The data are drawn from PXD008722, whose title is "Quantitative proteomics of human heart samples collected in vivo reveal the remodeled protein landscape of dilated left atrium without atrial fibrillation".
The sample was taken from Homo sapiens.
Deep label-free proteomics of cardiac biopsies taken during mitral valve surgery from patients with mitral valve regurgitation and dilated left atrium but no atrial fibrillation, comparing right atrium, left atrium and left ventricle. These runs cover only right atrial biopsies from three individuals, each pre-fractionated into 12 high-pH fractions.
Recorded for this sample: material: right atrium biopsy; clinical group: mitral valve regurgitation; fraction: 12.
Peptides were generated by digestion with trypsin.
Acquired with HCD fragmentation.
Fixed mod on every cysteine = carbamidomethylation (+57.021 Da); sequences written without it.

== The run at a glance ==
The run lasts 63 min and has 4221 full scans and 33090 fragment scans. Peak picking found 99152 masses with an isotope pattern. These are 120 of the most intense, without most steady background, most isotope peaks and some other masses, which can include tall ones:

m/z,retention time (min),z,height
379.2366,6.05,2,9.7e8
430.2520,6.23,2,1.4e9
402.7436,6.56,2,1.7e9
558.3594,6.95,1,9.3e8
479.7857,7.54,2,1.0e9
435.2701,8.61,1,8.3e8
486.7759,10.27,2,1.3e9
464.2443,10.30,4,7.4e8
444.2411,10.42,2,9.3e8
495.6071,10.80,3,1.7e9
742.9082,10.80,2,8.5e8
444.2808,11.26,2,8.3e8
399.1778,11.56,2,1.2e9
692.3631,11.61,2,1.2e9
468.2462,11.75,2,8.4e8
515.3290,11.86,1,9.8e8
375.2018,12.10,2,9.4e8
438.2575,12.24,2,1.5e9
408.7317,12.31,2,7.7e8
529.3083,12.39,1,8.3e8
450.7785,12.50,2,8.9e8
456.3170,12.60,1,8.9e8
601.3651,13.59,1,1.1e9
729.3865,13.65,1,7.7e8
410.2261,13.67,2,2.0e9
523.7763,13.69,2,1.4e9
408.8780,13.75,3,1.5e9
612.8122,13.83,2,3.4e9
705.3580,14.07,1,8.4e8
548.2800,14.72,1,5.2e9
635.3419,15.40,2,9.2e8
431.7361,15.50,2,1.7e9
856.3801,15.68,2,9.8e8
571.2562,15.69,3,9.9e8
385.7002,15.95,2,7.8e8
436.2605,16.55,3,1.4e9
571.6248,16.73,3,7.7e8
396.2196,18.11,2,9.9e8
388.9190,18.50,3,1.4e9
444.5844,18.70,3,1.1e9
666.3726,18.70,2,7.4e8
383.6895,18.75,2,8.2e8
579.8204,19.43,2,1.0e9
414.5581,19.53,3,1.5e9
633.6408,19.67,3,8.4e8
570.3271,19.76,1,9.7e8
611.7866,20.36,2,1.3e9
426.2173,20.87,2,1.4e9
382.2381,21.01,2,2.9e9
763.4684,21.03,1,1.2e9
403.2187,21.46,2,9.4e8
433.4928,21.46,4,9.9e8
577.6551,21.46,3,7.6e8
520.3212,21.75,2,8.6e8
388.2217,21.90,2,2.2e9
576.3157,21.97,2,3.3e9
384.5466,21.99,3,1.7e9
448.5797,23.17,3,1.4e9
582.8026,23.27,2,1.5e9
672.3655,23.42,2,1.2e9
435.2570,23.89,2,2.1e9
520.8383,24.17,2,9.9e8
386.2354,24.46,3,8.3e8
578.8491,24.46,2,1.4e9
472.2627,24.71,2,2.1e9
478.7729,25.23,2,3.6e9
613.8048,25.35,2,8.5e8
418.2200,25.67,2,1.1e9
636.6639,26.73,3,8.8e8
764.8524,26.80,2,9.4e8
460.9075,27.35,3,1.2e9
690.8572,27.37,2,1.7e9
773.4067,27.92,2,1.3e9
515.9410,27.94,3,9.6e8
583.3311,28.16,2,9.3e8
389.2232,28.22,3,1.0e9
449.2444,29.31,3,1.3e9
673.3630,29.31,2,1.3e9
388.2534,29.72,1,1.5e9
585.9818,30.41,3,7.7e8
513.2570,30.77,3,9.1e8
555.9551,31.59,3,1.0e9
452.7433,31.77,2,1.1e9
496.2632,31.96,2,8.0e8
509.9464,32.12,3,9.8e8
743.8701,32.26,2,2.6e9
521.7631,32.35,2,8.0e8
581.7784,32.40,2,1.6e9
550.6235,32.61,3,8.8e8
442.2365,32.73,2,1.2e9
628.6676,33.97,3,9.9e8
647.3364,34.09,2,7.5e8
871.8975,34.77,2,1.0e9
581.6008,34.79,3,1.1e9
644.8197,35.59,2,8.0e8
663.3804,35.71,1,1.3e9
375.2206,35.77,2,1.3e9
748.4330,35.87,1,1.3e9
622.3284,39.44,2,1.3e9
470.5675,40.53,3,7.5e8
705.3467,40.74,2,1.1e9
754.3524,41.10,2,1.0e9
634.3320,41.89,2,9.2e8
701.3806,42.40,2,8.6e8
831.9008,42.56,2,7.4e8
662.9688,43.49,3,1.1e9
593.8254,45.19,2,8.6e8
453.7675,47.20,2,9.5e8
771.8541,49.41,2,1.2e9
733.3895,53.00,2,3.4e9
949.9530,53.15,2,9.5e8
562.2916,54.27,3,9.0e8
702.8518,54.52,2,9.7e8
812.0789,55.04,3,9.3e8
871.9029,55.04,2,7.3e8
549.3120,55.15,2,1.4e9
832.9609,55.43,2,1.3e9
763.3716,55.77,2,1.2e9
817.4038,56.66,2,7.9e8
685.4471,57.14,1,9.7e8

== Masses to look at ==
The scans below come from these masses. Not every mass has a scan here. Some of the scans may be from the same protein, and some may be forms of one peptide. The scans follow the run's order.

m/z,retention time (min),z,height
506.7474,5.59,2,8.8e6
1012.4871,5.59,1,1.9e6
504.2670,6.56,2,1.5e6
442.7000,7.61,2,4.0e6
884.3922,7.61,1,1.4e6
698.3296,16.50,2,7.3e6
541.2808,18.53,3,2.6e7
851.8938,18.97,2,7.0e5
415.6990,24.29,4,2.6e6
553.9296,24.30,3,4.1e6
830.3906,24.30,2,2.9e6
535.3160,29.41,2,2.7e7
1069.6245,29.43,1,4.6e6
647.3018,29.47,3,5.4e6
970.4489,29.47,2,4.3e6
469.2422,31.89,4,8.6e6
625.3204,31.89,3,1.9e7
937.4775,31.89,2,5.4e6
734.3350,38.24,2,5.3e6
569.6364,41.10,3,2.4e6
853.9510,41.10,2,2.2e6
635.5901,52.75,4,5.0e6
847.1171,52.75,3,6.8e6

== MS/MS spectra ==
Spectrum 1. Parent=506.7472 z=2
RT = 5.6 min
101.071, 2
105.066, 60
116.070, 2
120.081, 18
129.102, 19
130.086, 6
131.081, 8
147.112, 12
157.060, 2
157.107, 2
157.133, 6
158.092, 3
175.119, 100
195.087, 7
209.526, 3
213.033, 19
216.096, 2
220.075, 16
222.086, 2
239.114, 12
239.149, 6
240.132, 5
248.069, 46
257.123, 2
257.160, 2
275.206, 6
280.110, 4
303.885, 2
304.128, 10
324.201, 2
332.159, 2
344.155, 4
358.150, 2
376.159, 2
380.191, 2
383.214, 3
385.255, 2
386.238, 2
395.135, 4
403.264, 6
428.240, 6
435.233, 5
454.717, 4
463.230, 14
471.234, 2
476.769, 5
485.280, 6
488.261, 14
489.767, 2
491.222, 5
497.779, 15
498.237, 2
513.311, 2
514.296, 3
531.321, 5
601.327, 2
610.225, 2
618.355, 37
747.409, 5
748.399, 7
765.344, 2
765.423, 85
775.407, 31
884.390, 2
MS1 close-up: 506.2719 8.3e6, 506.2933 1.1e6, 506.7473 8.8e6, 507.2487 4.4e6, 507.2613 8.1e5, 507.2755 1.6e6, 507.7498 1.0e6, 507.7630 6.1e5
Best hit: SCFSQQKK - high, 99%
Matched peaks:
- Imm-Q, 101.071
- Imm-F, 120.081
- y1-H2O, 129.102
- y1-NH3, 130.086
- y1, 147.112
- int(SQ), 216.096
- a2, 220.075
- b2, 248.069
- int(QQ), 257.123
- int(QK), 257.160
- y2, 275.206
- int(SQQ), 344.155
- y6++, 383.214
- y3-H2O, 385.255
- y3-NH3, 386.238
- b3, 395.135
- y3, 403.264
- y7-NH3++, 454.717
- y7++, 463.230
- int(FSQQ), 491.222
- p-NH3++, 498.237
- y4-H2O, 513.311
- y4-NH3, 514.296
- y4, 531.321
- y5-NH3, 601.327
- b5, 610.225
- y5, 618.355
- y6-H2O, 747.409
- y6-NH3, 748.399
- y6, 765.423

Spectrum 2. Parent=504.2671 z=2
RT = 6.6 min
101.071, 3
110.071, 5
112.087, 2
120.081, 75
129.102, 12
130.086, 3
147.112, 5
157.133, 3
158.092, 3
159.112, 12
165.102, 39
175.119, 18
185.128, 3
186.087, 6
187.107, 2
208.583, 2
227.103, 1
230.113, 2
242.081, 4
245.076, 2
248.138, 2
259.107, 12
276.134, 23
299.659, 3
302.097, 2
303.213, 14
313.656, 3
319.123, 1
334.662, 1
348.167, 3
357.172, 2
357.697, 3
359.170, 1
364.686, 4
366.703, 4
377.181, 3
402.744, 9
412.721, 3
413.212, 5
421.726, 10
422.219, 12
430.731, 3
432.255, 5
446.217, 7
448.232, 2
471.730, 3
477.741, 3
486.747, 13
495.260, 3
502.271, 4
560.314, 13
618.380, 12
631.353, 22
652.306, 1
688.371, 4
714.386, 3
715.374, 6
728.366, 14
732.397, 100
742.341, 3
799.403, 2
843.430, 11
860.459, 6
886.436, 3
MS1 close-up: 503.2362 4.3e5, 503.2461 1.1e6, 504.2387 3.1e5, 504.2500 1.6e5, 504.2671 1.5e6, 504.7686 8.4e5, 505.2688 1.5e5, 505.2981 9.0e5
Best hit: FQTAQEKR - high, 99%
Matched peaks:
- Imm-Q, 101.071
- Imm-R-NH3, 112.087
- Imm-F, 120.081
- y1-NH3, 158.092
- y1, 175.119
- int(QT), 230.113
- a2, 248.138
- b2-NH3, 259.107
- b2, 276.134
- y2, 303.213
- y6-H2O++, 357.697
- b3-H2O, 359.170
- y6++, 366.703
- b3, 377.181
- y7-H2O++, 421.726
- y7-NH3++, 422.219
- y7++, 430.731
- y3, 432.255
- p-H2O++, 495.260
- y4, 560.314
- y5, 631.353
- y6-H2O, 714.386
- y6-NH3, 715.374
- y6, 732.397
- y7-NH3, 843.430
- y7, 860.459

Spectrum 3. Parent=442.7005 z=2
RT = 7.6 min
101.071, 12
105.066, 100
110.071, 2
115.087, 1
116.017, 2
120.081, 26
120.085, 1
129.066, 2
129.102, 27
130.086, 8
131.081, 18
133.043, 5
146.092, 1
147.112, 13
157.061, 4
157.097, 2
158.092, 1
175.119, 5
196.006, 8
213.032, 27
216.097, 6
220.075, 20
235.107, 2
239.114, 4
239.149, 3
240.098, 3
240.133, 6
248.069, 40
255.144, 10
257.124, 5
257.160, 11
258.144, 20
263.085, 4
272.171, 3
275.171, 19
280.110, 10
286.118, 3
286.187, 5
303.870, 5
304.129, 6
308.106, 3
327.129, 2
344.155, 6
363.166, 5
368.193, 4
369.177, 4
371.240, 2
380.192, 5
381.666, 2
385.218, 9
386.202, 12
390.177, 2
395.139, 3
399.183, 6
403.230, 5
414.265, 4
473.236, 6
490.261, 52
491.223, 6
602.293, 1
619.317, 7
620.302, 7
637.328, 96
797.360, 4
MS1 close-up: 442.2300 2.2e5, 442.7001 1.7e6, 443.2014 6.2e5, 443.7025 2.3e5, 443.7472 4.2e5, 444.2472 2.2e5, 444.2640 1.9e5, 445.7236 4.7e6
Compared with scan 1, the neutral mass is about 128.09 Da lighter. Shared peaks include scan 1's b2, b3 and y1. Shifted by that mass, divided by the ion's charge: that scan's y3 to 275.171 (y2 here), y4 to 403.230 (y3 here), y5 to 490.261 (y4 here), y6 to 637.328 (y5 here), y7++ to 399.183 (y6++ here).
Best hit: SCFSQQK - high, 99%
Matched peaks:
- Imm-Q, 101.071
- Imm-F, 120.081
- y1-H2O, 129.102
- y1-NH3, 130.086
- Imm-C(cam), 133.043
- y1, 147.112
- int(SQ), 216.097
- a2, 220.075
- int(FS), 235.107
- b2, 248.069
- int(QQ), 257.124
- y2-H2O, 257.160
- y2-NH3, 258.144
- y2, 275.171
- int(CF-CO), 280.110
- int(CF), 308.106
- int(SQQ), 344.155
- int(FSQ), 363.166
- y3-H2O, 385.218
- y3-NH3, 386.202
- y6-H2O++, 390.177
- b3, 395.139
- y6++, 399.183
- y3, 403.230
- y4-NH3, 473.236
- y4, 490.261
- int(FSQQ), 491.223
- y5-H2O, 619.317
- y5-NH3, 620.302
- y5, 637.328
- y6, 797.360

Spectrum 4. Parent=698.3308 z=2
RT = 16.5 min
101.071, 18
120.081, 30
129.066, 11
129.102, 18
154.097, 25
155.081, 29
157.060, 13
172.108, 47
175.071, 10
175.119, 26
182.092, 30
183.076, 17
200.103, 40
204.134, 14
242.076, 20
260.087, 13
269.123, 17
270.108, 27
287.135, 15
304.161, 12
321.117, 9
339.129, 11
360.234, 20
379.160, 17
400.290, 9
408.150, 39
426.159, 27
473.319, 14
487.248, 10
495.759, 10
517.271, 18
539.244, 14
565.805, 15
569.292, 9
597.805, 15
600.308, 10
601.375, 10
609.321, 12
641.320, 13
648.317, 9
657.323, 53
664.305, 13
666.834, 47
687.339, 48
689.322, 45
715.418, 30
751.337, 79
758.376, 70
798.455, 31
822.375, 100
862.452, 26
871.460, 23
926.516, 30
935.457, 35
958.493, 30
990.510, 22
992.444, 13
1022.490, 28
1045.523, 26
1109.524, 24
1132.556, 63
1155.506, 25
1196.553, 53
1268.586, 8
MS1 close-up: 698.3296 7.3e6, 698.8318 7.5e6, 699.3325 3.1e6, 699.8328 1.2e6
Best hit: QASSSLASM[Oxidation]NVER - high, 99%
Matched peaks:
- a1, 101.071
- a2, 172.108
- y1, 175.119
- b2-H2O, 182.092
- b2-NH3, 183.076
- b2, 200.103
- b3-H2O, 269.123
- b3-NH3, 270.108
- b3, 287.135
- y2, 304.161
- y4, 517.271
- y5-CH4SO, 600.308
- y5, 664.305
- y6-CH4SO, 687.339
- p-H2O++, 689.322
- y6, 751.337
- y7-CH4SO, 758.376
- y7, 822.375
- y8-CH4SO, 871.460
- y8, 935.457
- y9-CH4SO, 958.493
- y9, 1022.490
- y10-CH4SO, 1045.523
- y10, 1109.524
- y11-CH4SO, 1132.556
- y11, 1196.553

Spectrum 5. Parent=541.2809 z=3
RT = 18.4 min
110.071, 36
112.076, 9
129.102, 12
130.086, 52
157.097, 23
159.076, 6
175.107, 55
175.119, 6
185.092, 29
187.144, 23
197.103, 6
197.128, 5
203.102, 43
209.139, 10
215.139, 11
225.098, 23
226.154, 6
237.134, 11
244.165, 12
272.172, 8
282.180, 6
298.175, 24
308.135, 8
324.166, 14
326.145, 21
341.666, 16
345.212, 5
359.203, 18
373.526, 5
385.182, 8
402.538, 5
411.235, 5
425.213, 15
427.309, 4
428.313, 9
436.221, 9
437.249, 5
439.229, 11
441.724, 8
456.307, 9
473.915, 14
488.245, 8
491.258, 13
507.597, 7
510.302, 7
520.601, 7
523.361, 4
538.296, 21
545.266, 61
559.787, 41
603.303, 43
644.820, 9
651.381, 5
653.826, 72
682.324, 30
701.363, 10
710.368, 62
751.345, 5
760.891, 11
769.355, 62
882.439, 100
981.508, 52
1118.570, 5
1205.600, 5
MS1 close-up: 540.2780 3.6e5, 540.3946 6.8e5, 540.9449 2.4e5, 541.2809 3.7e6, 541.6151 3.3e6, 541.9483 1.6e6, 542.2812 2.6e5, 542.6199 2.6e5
Best hit: TTLTSHVLSHGESPR - high, 99%
Matched peaks:
- Imm-H, 110.071
- a2, 175.107
- y1, 175.119
- b2-H2O, 185.092
- int(TL-CO), 187.144
- int(SH-CO), 197.103
- int(TL-H2O), 197.128
- b2, 203.102
- int(HV-CO), 209.139
- int(TL), 215.139
- int(SH), 225.098
- int(HV), 237.134
- y2, 272.172
- b3-H2O, 298.175
- int(TSH-H2O), 308.135
- int(SHV), 324.166
- int(TSH), 326.145
- y6++, 341.666
- y3, 359.203
- y7++, 385.182
- int(TSHV), 425.213
- y12+++, 436.221
- int(SHVL), 437.249
- int(LTSH), 439.229
- y8++, 441.724
- y13+++, 473.915
- y4, 488.245
- y9++, 491.258
- y14+++, 507.597
- y5, 545.266
- y10++, 559.787
- y11++, 603.303
- y12-H2O++, 644.820
- y12++, 653.826
- y6, 682.324
- y13-H2O++, 701.363
- y13++, 710.368
- y7-H2O, 751.345
- y14++, 760.891
- y7, 769.355
- y8, 882.439
- y9, 981.508
- y10, 1118.570
- y11, 1205.600

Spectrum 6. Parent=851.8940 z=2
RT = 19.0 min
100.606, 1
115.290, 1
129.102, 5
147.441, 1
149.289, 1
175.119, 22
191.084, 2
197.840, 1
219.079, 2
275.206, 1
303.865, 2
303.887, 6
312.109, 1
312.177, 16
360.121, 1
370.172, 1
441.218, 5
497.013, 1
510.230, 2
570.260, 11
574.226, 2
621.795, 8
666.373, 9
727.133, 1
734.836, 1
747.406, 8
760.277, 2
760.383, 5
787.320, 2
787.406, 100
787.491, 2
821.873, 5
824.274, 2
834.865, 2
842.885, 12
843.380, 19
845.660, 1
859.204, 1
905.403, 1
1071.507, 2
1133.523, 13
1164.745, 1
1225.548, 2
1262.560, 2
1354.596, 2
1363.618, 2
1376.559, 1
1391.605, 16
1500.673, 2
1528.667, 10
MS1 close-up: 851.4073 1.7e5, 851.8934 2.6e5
Best hit: SMLESSNRLDEEHR - high, 99%
Matched peaks:
- y1, 175.119
- a2, 191.084
- b2, 219.079
- y2, 312.177
- y3, 441.218
- y4, 570.260
- y10++, 621.795
- p-H2O++, 842.885
- p-NH3++, 843.380
- b8, 905.403
- b10, 1133.523
- y10-NH3, 1225.548
- b11, 1262.560
- y11-NH3, 1354.596
- a12, 1363.618
- b12, 1391.605
- a13, 1500.673
- b13, 1528.667

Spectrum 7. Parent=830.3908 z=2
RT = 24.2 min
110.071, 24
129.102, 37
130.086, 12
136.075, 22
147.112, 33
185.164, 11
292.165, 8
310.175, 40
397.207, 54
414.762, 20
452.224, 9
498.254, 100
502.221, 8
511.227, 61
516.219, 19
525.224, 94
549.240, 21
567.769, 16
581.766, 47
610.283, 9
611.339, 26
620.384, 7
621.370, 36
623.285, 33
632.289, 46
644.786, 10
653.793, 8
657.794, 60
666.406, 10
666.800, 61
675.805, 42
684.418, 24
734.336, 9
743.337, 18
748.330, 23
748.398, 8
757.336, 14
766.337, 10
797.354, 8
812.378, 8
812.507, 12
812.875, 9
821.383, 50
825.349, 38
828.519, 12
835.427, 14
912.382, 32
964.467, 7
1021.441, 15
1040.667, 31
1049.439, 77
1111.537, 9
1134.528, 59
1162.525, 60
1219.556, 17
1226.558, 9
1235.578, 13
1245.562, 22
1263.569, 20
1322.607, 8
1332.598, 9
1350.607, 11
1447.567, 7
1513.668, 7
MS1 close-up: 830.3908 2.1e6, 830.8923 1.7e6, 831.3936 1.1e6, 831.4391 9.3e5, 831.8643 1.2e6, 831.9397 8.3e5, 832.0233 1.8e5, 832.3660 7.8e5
Best hit: YNRDFESHITSYK - high, 99%
Matched peaks:
- Imm-H, 110.071
- y1-H2O, 129.102
- y1-NH3, 130.086
- Imm-Y, 136.075
- y1, 147.112
- y2-H2O, 292.165
- y2, 310.175
- y3, 397.207
- y4, 498.254
- b8-H2O++, 516.219
- b8++, 525.224
- b4, 549.240
- b9++, 581.766
- y5, 611.339
- b10-H2O++, 623.285
- b10++, 632.289
- b11-H2O++, 666.800
- b11++, 675.805
- b12-H2O++, 748.330
- y6, 748.398
- b12++, 757.336
- a6, 797.354
- p-H2O++, 821.383
- b6, 825.349
- y7, 835.427
- b7, 912.382
- y8, 964.467
- a8, 1021.441
- b8, 1049.439
- y9, 1111.537
- a9, 1134.528
- b9, 1162.525
- y10, 1226.558
- a10, 1235.578
- b10-H2O, 1245.562
- b10, 1263.569
- a11, 1322.607
- b11-H2O, 1332.598
- b11, 1350.607
- b12, 1513.668

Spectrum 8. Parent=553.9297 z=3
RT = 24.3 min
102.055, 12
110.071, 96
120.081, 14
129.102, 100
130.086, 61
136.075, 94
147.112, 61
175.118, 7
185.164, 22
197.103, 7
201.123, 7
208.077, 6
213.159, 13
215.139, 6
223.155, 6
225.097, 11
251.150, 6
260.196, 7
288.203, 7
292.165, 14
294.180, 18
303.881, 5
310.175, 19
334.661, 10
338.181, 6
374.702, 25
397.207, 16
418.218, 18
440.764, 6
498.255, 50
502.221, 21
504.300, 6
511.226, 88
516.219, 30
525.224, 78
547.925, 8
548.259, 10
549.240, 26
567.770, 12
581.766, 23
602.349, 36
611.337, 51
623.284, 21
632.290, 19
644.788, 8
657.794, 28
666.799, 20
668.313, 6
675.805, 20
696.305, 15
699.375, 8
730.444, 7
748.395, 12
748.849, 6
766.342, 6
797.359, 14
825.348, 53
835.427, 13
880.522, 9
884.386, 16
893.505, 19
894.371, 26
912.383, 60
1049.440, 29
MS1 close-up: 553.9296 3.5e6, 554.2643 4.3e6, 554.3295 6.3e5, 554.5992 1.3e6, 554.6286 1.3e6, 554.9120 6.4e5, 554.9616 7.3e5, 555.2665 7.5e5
The same neutral mass as scan 7, at another charge and at about the same time. The peaks in common include that scan's b11++, y1, y2, y3, y4, y5, y6 and y7.
Best hit: YNRDFESHITSYK - high, 99%
Matched peaks:
- Imm-E, 102.055
- Imm-H, 110.071
- Imm-F, 120.081
- y1-H2O, 129.102
- y1-NH3, 130.086
- Imm-Y, 136.075
- y1, 147.112
- int(SH-CO), 197.103
- int(IT), 215.139
- int(HI-CO), 223.155
- int(SH), 225.097
- int(HI), 251.150
- y2-H2O, 292.165
- y2, 310.175
- int(SHI), 338.181
- y6++, 374.702
- y3, 397.207
- y7++, 418.218
- y4, 498.255
- b8-H2O++, 516.219
- b8++, 525.224
- p-H2O+++, 547.925
- p-H2O+++ M+1, 548.259
- b4, 549.240
- b9++, 581.766
- y5, 611.337
- b10-H2O++, 623.284
- b10++, 632.290
- b11-H2O++, 666.799
- a5, 668.313
- b11++, 675.805
- b5, 696.305
- y6, 748.395
- a6, 797.359
- b6, 825.348
- y7, 835.427
- a7, 884.386
- b7-H2O, 894.371
- b7, 912.383
- b8, 1049.440

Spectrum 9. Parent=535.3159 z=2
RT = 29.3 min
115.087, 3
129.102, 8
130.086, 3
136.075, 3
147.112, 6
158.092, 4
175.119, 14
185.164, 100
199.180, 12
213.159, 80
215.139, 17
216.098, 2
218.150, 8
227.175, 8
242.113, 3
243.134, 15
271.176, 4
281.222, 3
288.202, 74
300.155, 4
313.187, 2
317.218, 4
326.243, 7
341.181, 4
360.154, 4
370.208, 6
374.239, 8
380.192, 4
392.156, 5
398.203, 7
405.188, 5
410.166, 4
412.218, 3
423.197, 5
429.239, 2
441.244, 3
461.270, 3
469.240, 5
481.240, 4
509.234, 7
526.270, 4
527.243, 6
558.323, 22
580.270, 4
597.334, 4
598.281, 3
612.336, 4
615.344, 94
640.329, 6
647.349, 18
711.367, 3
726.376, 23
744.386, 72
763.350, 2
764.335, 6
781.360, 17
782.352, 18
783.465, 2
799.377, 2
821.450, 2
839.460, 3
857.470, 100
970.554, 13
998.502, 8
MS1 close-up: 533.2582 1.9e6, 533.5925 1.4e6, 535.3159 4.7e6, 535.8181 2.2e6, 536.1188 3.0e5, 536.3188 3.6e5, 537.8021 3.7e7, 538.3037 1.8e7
Best hit: VLLEGPSGVAK - high, 99%
Matched peaks:
- y1-H2O, 129.102
- y1-NH3, 130.086
- y1, 147.112
- a2, 185.164
- int(LL-CO), 199.180
- b2, 213.159
- int(LE-CO), 215.139
- y2, 218.150
- int(LL), 227.175
- int(GPS), 242.113
- int(LE), 243.134
- int(LEG), 300.155
- y3, 317.218
- b3, 326.243
- int(PSGV), 341.181
- y4, 374.239
- int(PSGVA), 412.218
- y9++, 429.239
- y5, 461.270
- y6, 558.323
- y7-H2O, 597.334
- y7, 615.344
- y8-H2O, 726.376
- y8, 744.386
- y9-H2O, 839.460
- y9, 857.470
- y10, 970.554

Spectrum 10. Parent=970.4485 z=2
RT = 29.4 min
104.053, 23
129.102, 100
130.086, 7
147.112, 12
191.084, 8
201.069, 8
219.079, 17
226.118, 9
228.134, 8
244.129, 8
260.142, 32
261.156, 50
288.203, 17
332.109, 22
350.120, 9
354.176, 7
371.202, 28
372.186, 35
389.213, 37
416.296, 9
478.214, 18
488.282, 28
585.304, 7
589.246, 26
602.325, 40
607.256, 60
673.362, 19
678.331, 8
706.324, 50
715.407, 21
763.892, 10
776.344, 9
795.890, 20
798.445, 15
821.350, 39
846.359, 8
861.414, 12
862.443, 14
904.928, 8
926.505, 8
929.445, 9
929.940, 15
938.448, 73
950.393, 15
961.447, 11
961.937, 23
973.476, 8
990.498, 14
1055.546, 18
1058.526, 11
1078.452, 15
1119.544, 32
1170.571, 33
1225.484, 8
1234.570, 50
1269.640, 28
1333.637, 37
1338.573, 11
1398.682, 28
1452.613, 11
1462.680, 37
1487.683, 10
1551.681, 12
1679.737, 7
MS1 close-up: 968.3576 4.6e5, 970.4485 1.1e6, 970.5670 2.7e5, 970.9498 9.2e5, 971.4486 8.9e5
Best hit: MSMKEVDEQM[Oxidation]LNVQNK - high, 99%
Matched peaks:
- Imm-M, 104.053
- y1-H2O, 129.102
- y1-NH3, 130.086
- y1, 147.112
- a2, 191.084
- b2-H2O, 201.069
- b2, 219.079
- int(LN), 228.134
- y2-NH3, 244.129
- int(MK), 260.142
- y2, 261.156
- b3-H2O, 332.109
- b3, 350.120
- y3-H2O, 371.202
- y3-NH3, 372.186
- y3, 389.213
- b4, 478.214
- y4, 488.282
- b5-H2O, 589.246
- y5, 602.325
- b5, 607.256
- a6, 678.331
- b6, 706.324
- y6, 715.407
- y13-CH4SO++, 763.892
- b13++, 776.344
- y13++, 795.890
- y7-CH4SO, 798.445
- b7, 821.350
- y14++, 861.414
- y7, 862.443
- y15++, 904.928
- y8-CH4SO, 926.505
- p-CH4SO++, 938.448
- b8, 950.393
- p-H2O++, 961.447
- p-NH3++, 961.937
- y8-NH3, 973.476
- y8, 990.498
- y9-CH4SO, 1055.546
- b9, 1078.452
- y9, 1119.544
- y10-CH4SO, 1170.571
- b10, 1225.484
- y10, 1234.570
- y11-CH4SO, 1269.640
- y11, 1333.637
- b11, 1338.573
- y12-CH4SO, 1398.682
- b12, 1452.613
- y12, 1462.680
- b13-CH4SO, 1487.683
- b13, 1551.681
- b14, 1679.737

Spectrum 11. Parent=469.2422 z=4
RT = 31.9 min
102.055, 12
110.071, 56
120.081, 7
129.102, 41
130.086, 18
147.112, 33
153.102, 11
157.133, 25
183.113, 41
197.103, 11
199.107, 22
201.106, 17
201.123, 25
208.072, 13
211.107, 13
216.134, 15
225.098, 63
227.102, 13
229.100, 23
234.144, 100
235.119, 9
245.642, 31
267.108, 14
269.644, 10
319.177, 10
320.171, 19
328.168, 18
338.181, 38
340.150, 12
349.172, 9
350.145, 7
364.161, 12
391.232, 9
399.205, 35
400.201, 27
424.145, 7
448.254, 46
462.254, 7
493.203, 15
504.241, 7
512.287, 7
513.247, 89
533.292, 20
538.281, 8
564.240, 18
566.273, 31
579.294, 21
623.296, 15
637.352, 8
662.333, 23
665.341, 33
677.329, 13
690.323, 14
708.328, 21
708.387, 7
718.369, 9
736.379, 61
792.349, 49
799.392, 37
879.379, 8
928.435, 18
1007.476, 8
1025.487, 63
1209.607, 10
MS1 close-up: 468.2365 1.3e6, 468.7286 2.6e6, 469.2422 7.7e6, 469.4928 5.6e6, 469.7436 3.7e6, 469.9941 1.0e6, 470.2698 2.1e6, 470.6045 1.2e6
Best hit: LSHPMVAIPEHEALDSK - high, 99%
Matched peaks:
- Imm-E, 102.055
- Imm-H, 110.071
- y1-H2O, 129.102
- y1-NH3, 130.086
- y1, 147.112
- b2-H2O, 183.113
- int(SH-CO), 197.103
- int(PE-CO), 199.107
- int(PM-CO), 201.106
- b2, 201.123
- y2-H2O, 216.134
- int(SH), 225.098
- int(PE), 227.102
- int(PM), 229.100
- y2, 234.144
- int(HP), 235.119
- int(EH), 267.108
- b3-H2O, 320.171
- int(PMV), 328.168
- b3, 338.181
- y3, 349.172
- int(PEH), 364.161
- int(PMVA), 399.205
- y7++, 400.201
- y4, 462.254
- int(PEHE), 493.203
- y9-H2O++, 504.241
- int(PMVAI), 512.287
- y9++, 513.247
- y5, 533.292
- b10++, 538.281
- int(PEHEA), 564.240
- b5, 566.273
- y6, 662.333
- b6, 665.341
- a7, 708.387
- b7-H2O, 718.369
- b7, 736.379
- y7, 799.392
- y8, 928.435
- y9-H2O, 1007.476
- y9, 1025.487
- y11, 1209.607

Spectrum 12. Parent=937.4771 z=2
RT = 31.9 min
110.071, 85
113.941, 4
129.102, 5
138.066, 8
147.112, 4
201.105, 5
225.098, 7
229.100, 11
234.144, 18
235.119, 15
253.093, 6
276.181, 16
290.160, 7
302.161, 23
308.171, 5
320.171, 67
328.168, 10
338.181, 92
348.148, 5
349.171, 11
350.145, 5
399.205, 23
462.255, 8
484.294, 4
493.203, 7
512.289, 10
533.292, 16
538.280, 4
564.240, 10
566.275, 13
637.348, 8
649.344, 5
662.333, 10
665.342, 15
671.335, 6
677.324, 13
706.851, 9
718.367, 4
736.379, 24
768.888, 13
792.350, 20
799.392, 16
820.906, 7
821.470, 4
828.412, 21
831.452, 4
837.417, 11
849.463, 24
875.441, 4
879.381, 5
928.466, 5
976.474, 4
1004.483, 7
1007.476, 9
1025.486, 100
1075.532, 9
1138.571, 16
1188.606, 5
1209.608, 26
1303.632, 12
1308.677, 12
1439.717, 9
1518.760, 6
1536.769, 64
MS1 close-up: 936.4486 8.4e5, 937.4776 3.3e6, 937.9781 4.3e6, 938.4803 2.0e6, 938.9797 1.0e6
The same neutral mass as scan 11, at another charge and at about the same time. Shared peaks include scan 11's y2, y3, y4, y5, y6, y7, y9 and y11.
Best hit: LSHPMVAIPEHEALDSK - high, 99%
Matched peaks:
- Imm-H, 110.071
- y1-H2O, 129.102
- y1, 147.112
- int(PM-CO), 201.105
- int(SH), 225.098
- int(PM), 229.100
- y2, 234.144
- int(HP), 235.119
- b3-H2O, 320.171
- int(PMV), 328.168
- b3, 338.181
- y3, 349.171
- int(PMVA), 399.205
- y4, 462.255
- int(PEHE), 493.203
- int(PMVAI), 512.289
- y5, 533.292
- b10++, 538.280
- int(PEHEA), 564.240
- b5, 566.275
- a6, 637.348
- y6, 662.333
- b6, 665.342
- b12++, 671.335
- int(PEHEAL), 677.324
- b13++, 706.851
- b7-H2O, 718.367
- b7, 736.379
- y14++, 768.888
- y7, 799.392
- b15++, 820.906
- a8, 821.470
- y15-H2O++, 828.412
- b8-H2O, 831.452
- y15++, 837.417
- b8, 849.463
- p-H2O++, 928.466
- y9-H2O, 1007.476
- y9, 1025.486
- y10, 1138.571
- y11, 1209.608
- y12, 1308.677
- y13, 1439.717
- y14-H2O, 1518.760
- y14, 1536.769

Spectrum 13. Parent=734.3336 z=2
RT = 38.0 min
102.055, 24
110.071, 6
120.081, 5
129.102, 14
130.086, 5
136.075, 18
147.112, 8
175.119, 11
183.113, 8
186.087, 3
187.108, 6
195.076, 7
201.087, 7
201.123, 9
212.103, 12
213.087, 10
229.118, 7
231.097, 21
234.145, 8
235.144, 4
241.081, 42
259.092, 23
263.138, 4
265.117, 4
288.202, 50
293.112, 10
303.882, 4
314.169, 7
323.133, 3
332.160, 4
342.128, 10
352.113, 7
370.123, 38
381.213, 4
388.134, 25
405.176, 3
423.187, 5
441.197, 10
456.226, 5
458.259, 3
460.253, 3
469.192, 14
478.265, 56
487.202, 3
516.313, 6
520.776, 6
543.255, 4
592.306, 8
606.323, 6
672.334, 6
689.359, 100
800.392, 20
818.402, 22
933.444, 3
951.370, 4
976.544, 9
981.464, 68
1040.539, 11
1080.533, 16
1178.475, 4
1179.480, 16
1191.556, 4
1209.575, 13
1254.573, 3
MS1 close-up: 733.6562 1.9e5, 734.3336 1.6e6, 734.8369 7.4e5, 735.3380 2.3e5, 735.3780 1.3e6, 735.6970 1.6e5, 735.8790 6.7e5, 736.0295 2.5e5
Best hit: EEEVYEPNPFSK - high, 99%
Matched peaks:
- a1, 102.055
- Imm-F, 120.081
- y1-H2O, 129.102
- y1-NH3, 130.086
- Imm-Y, 136.075
- y1, 147.112
- int(EV-CO), 201.123
- int(PN), 212.103
- int(EV), 229.118
- a2, 231.097
- y2, 234.145
- int(VY-CO), 235.144
- b2-H2O, 241.081
- b2, 259.092
- int(VY), 263.138
- int(YE-CO), 265.117
- int(YE), 293.112
- int(PFS), 332.160
- b3-H2O, 370.123
- y3, 381.213
- b3, 388.134
- int(PNPF), 456.226
- y4-H2O, 460.253
- b4-H2O, 469.192
- y4, 478.265
- b4, 487.202
- int(PNPFS), 543.255
- y5, 592.306
- y6-NH3, 672.334
- y6, 689.359
- y7-H2O, 800.392
- y7, 818.402
- y8, 981.464
- y9, 1080.533
- y10-H2O, 1191.556
- y10, 1209.575

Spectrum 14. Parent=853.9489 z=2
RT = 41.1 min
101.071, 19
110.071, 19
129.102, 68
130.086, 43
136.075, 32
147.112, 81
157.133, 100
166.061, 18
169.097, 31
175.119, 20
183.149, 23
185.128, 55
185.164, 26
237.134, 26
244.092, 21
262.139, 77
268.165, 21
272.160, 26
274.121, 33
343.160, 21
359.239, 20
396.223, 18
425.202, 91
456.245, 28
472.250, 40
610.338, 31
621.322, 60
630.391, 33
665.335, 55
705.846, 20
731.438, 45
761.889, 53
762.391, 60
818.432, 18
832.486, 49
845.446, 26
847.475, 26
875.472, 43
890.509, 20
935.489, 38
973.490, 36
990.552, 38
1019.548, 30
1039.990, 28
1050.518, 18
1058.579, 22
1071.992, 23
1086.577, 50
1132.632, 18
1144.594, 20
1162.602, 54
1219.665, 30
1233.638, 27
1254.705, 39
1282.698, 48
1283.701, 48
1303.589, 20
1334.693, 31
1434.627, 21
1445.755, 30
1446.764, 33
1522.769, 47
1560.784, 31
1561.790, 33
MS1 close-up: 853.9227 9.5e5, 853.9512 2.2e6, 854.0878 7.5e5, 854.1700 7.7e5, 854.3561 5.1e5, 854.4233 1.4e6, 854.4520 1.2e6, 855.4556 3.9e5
Best hit: ALSTDSIERLPVYN[Deamidated]K - high, 99%
Matched peaks:
- y1-H2O, 129.102
- y1-NH3, 130.086
- Imm-Y, 136.075
- y1, 147.112
- a2, 157.133
- b2, 185.128
- y2, 262.139
- b3, 272.160
- y3, 425.202
- y10++, 610.338
- y5, 621.322
- y13++, 761.889
- y13++ M+1, 762.391
- y14++, 818.432
- y7, 890.509
- b9, 973.490
- y8, 1019.548
- a10, 1058.579
- b10, 1086.577
- y9, 1132.632
- y10, 1219.665
- a12, 1254.705
- b12, 1282.698
- b12 M+1, 1283.701
- y11, 1334.693
- b13, 1445.755
- b13 M+1, 1446.764
- y13, 1522.769
- b14, 1560.784
- b14 M+1, 1561.790

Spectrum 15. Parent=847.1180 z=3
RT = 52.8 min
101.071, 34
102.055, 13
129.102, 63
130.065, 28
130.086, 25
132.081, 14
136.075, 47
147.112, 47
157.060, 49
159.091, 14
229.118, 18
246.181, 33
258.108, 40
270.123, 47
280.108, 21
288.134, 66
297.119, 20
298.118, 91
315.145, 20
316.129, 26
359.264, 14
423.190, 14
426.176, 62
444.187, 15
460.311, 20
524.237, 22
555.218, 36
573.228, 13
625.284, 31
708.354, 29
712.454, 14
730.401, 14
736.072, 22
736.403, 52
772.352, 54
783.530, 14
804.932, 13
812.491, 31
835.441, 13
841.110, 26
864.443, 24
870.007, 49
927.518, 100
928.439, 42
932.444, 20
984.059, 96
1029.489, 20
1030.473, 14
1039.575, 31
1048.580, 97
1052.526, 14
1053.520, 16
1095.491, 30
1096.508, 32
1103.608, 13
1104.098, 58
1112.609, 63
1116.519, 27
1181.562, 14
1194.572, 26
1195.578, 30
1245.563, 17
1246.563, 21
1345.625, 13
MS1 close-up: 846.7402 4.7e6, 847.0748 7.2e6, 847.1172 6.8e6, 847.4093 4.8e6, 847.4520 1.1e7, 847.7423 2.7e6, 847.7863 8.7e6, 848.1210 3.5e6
Best hit: EWQELDDAEKVQREPLLTLVK - high, 99%
Matched peaks:
- Imm-Q, 101.071
- a1, 102.055
- y1-H2O, 129.102
- y1-NH3, 130.086
- y1, 147.112
- Imm-W, 159.091
- int(LD), 229.118
- y2, 246.181
- int(QE), 258.108
- a2, 288.134
- b2-H2O, 298.118
- int(WQ), 315.145
- b2, 316.129
- y3, 359.264
- b3-H2O, 426.176
- b3, 444.187
- y4, 460.311
- b4-H2O, 555.218
- b4, 573.228
- y12++, 712.454
- y7, 783.530
- y14++, 812.491
- p-H2O+++, 841.110
- y15++, 870.007
- y16++, 927.518
- y17++, 984.059
- y18-H2O++, 1039.575
- y18++, 1048.580
- y19-H2O++, 1103.608
- y19-NH3++, 1104.098
- y19++, 1112.609

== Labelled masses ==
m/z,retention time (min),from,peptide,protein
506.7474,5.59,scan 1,SCFSQQKK,DTNA
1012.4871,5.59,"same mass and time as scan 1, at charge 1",SCFSQQKK,DTNA
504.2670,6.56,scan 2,FQTAQEKR,RPL3L
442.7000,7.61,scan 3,SCFSQQK,DTNA
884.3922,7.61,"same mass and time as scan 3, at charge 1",SCFSQQK,DTNA
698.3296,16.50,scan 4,QASSSLASM[Oxidation]NVER,MLIP
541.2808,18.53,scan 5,TTLTSHVLSHGESPR,MLIP
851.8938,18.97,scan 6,SMLESSNRLDEEHR,a variant or close relative of DTNA
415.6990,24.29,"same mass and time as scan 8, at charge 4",YNRDFESHITSYK,EIF3CL (or a close relative)
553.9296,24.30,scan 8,YNRDFESHITSYK,EIF3CL (or a close relative)
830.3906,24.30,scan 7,YNRDFESHITSYK,EIF3CL (or a close relative)
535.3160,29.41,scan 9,VLLEGPSGVAK,ASPH
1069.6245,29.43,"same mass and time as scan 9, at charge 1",VLLEGPSGVAK,ASPH
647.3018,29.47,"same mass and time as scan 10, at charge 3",MSMKEVDEQM[Oxidation]LNVQNK,TUBB4B (or a close relative)
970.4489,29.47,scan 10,MSMKEVDEQM[Oxidation]LNVQNK,TUBB4B (or a close relative)
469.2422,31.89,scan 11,LSHPMVAIPEHEALDSK,MLIP
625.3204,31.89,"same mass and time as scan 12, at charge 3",LSHPMVAIPEHEALDSK,MLIP
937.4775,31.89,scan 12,LSHPMVAIPEHEALDSK,MLIP
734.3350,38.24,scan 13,EEEVYEPNPFSK,MLIP
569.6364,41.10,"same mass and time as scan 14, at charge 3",ALSTDSIERLPVYN[Deamidated]K,PDK1
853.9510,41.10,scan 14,ALSTDSIERLPVYN[Deamidated]K,PDK1
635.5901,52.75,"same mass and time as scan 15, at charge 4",EWQELDDAEKVQREPLLTLVK,PSMD2
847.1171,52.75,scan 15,EWQELDDAEKVQREPLLTLVK,PSMD2

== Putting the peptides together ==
- Scans 1, 3 and 6: 3 peptides of Dystrobrevin alpha (DTNA, Q9Y4J8) or of its close relatives.
- Scans 4, 5, 11, 12 and 13: 4 peptides of Muscular LMNA-interacting protein (MLIP, Q5VWP3). These scans cover residues 330-344, 513-525, 883-894 and 975-991 of its 993 residues.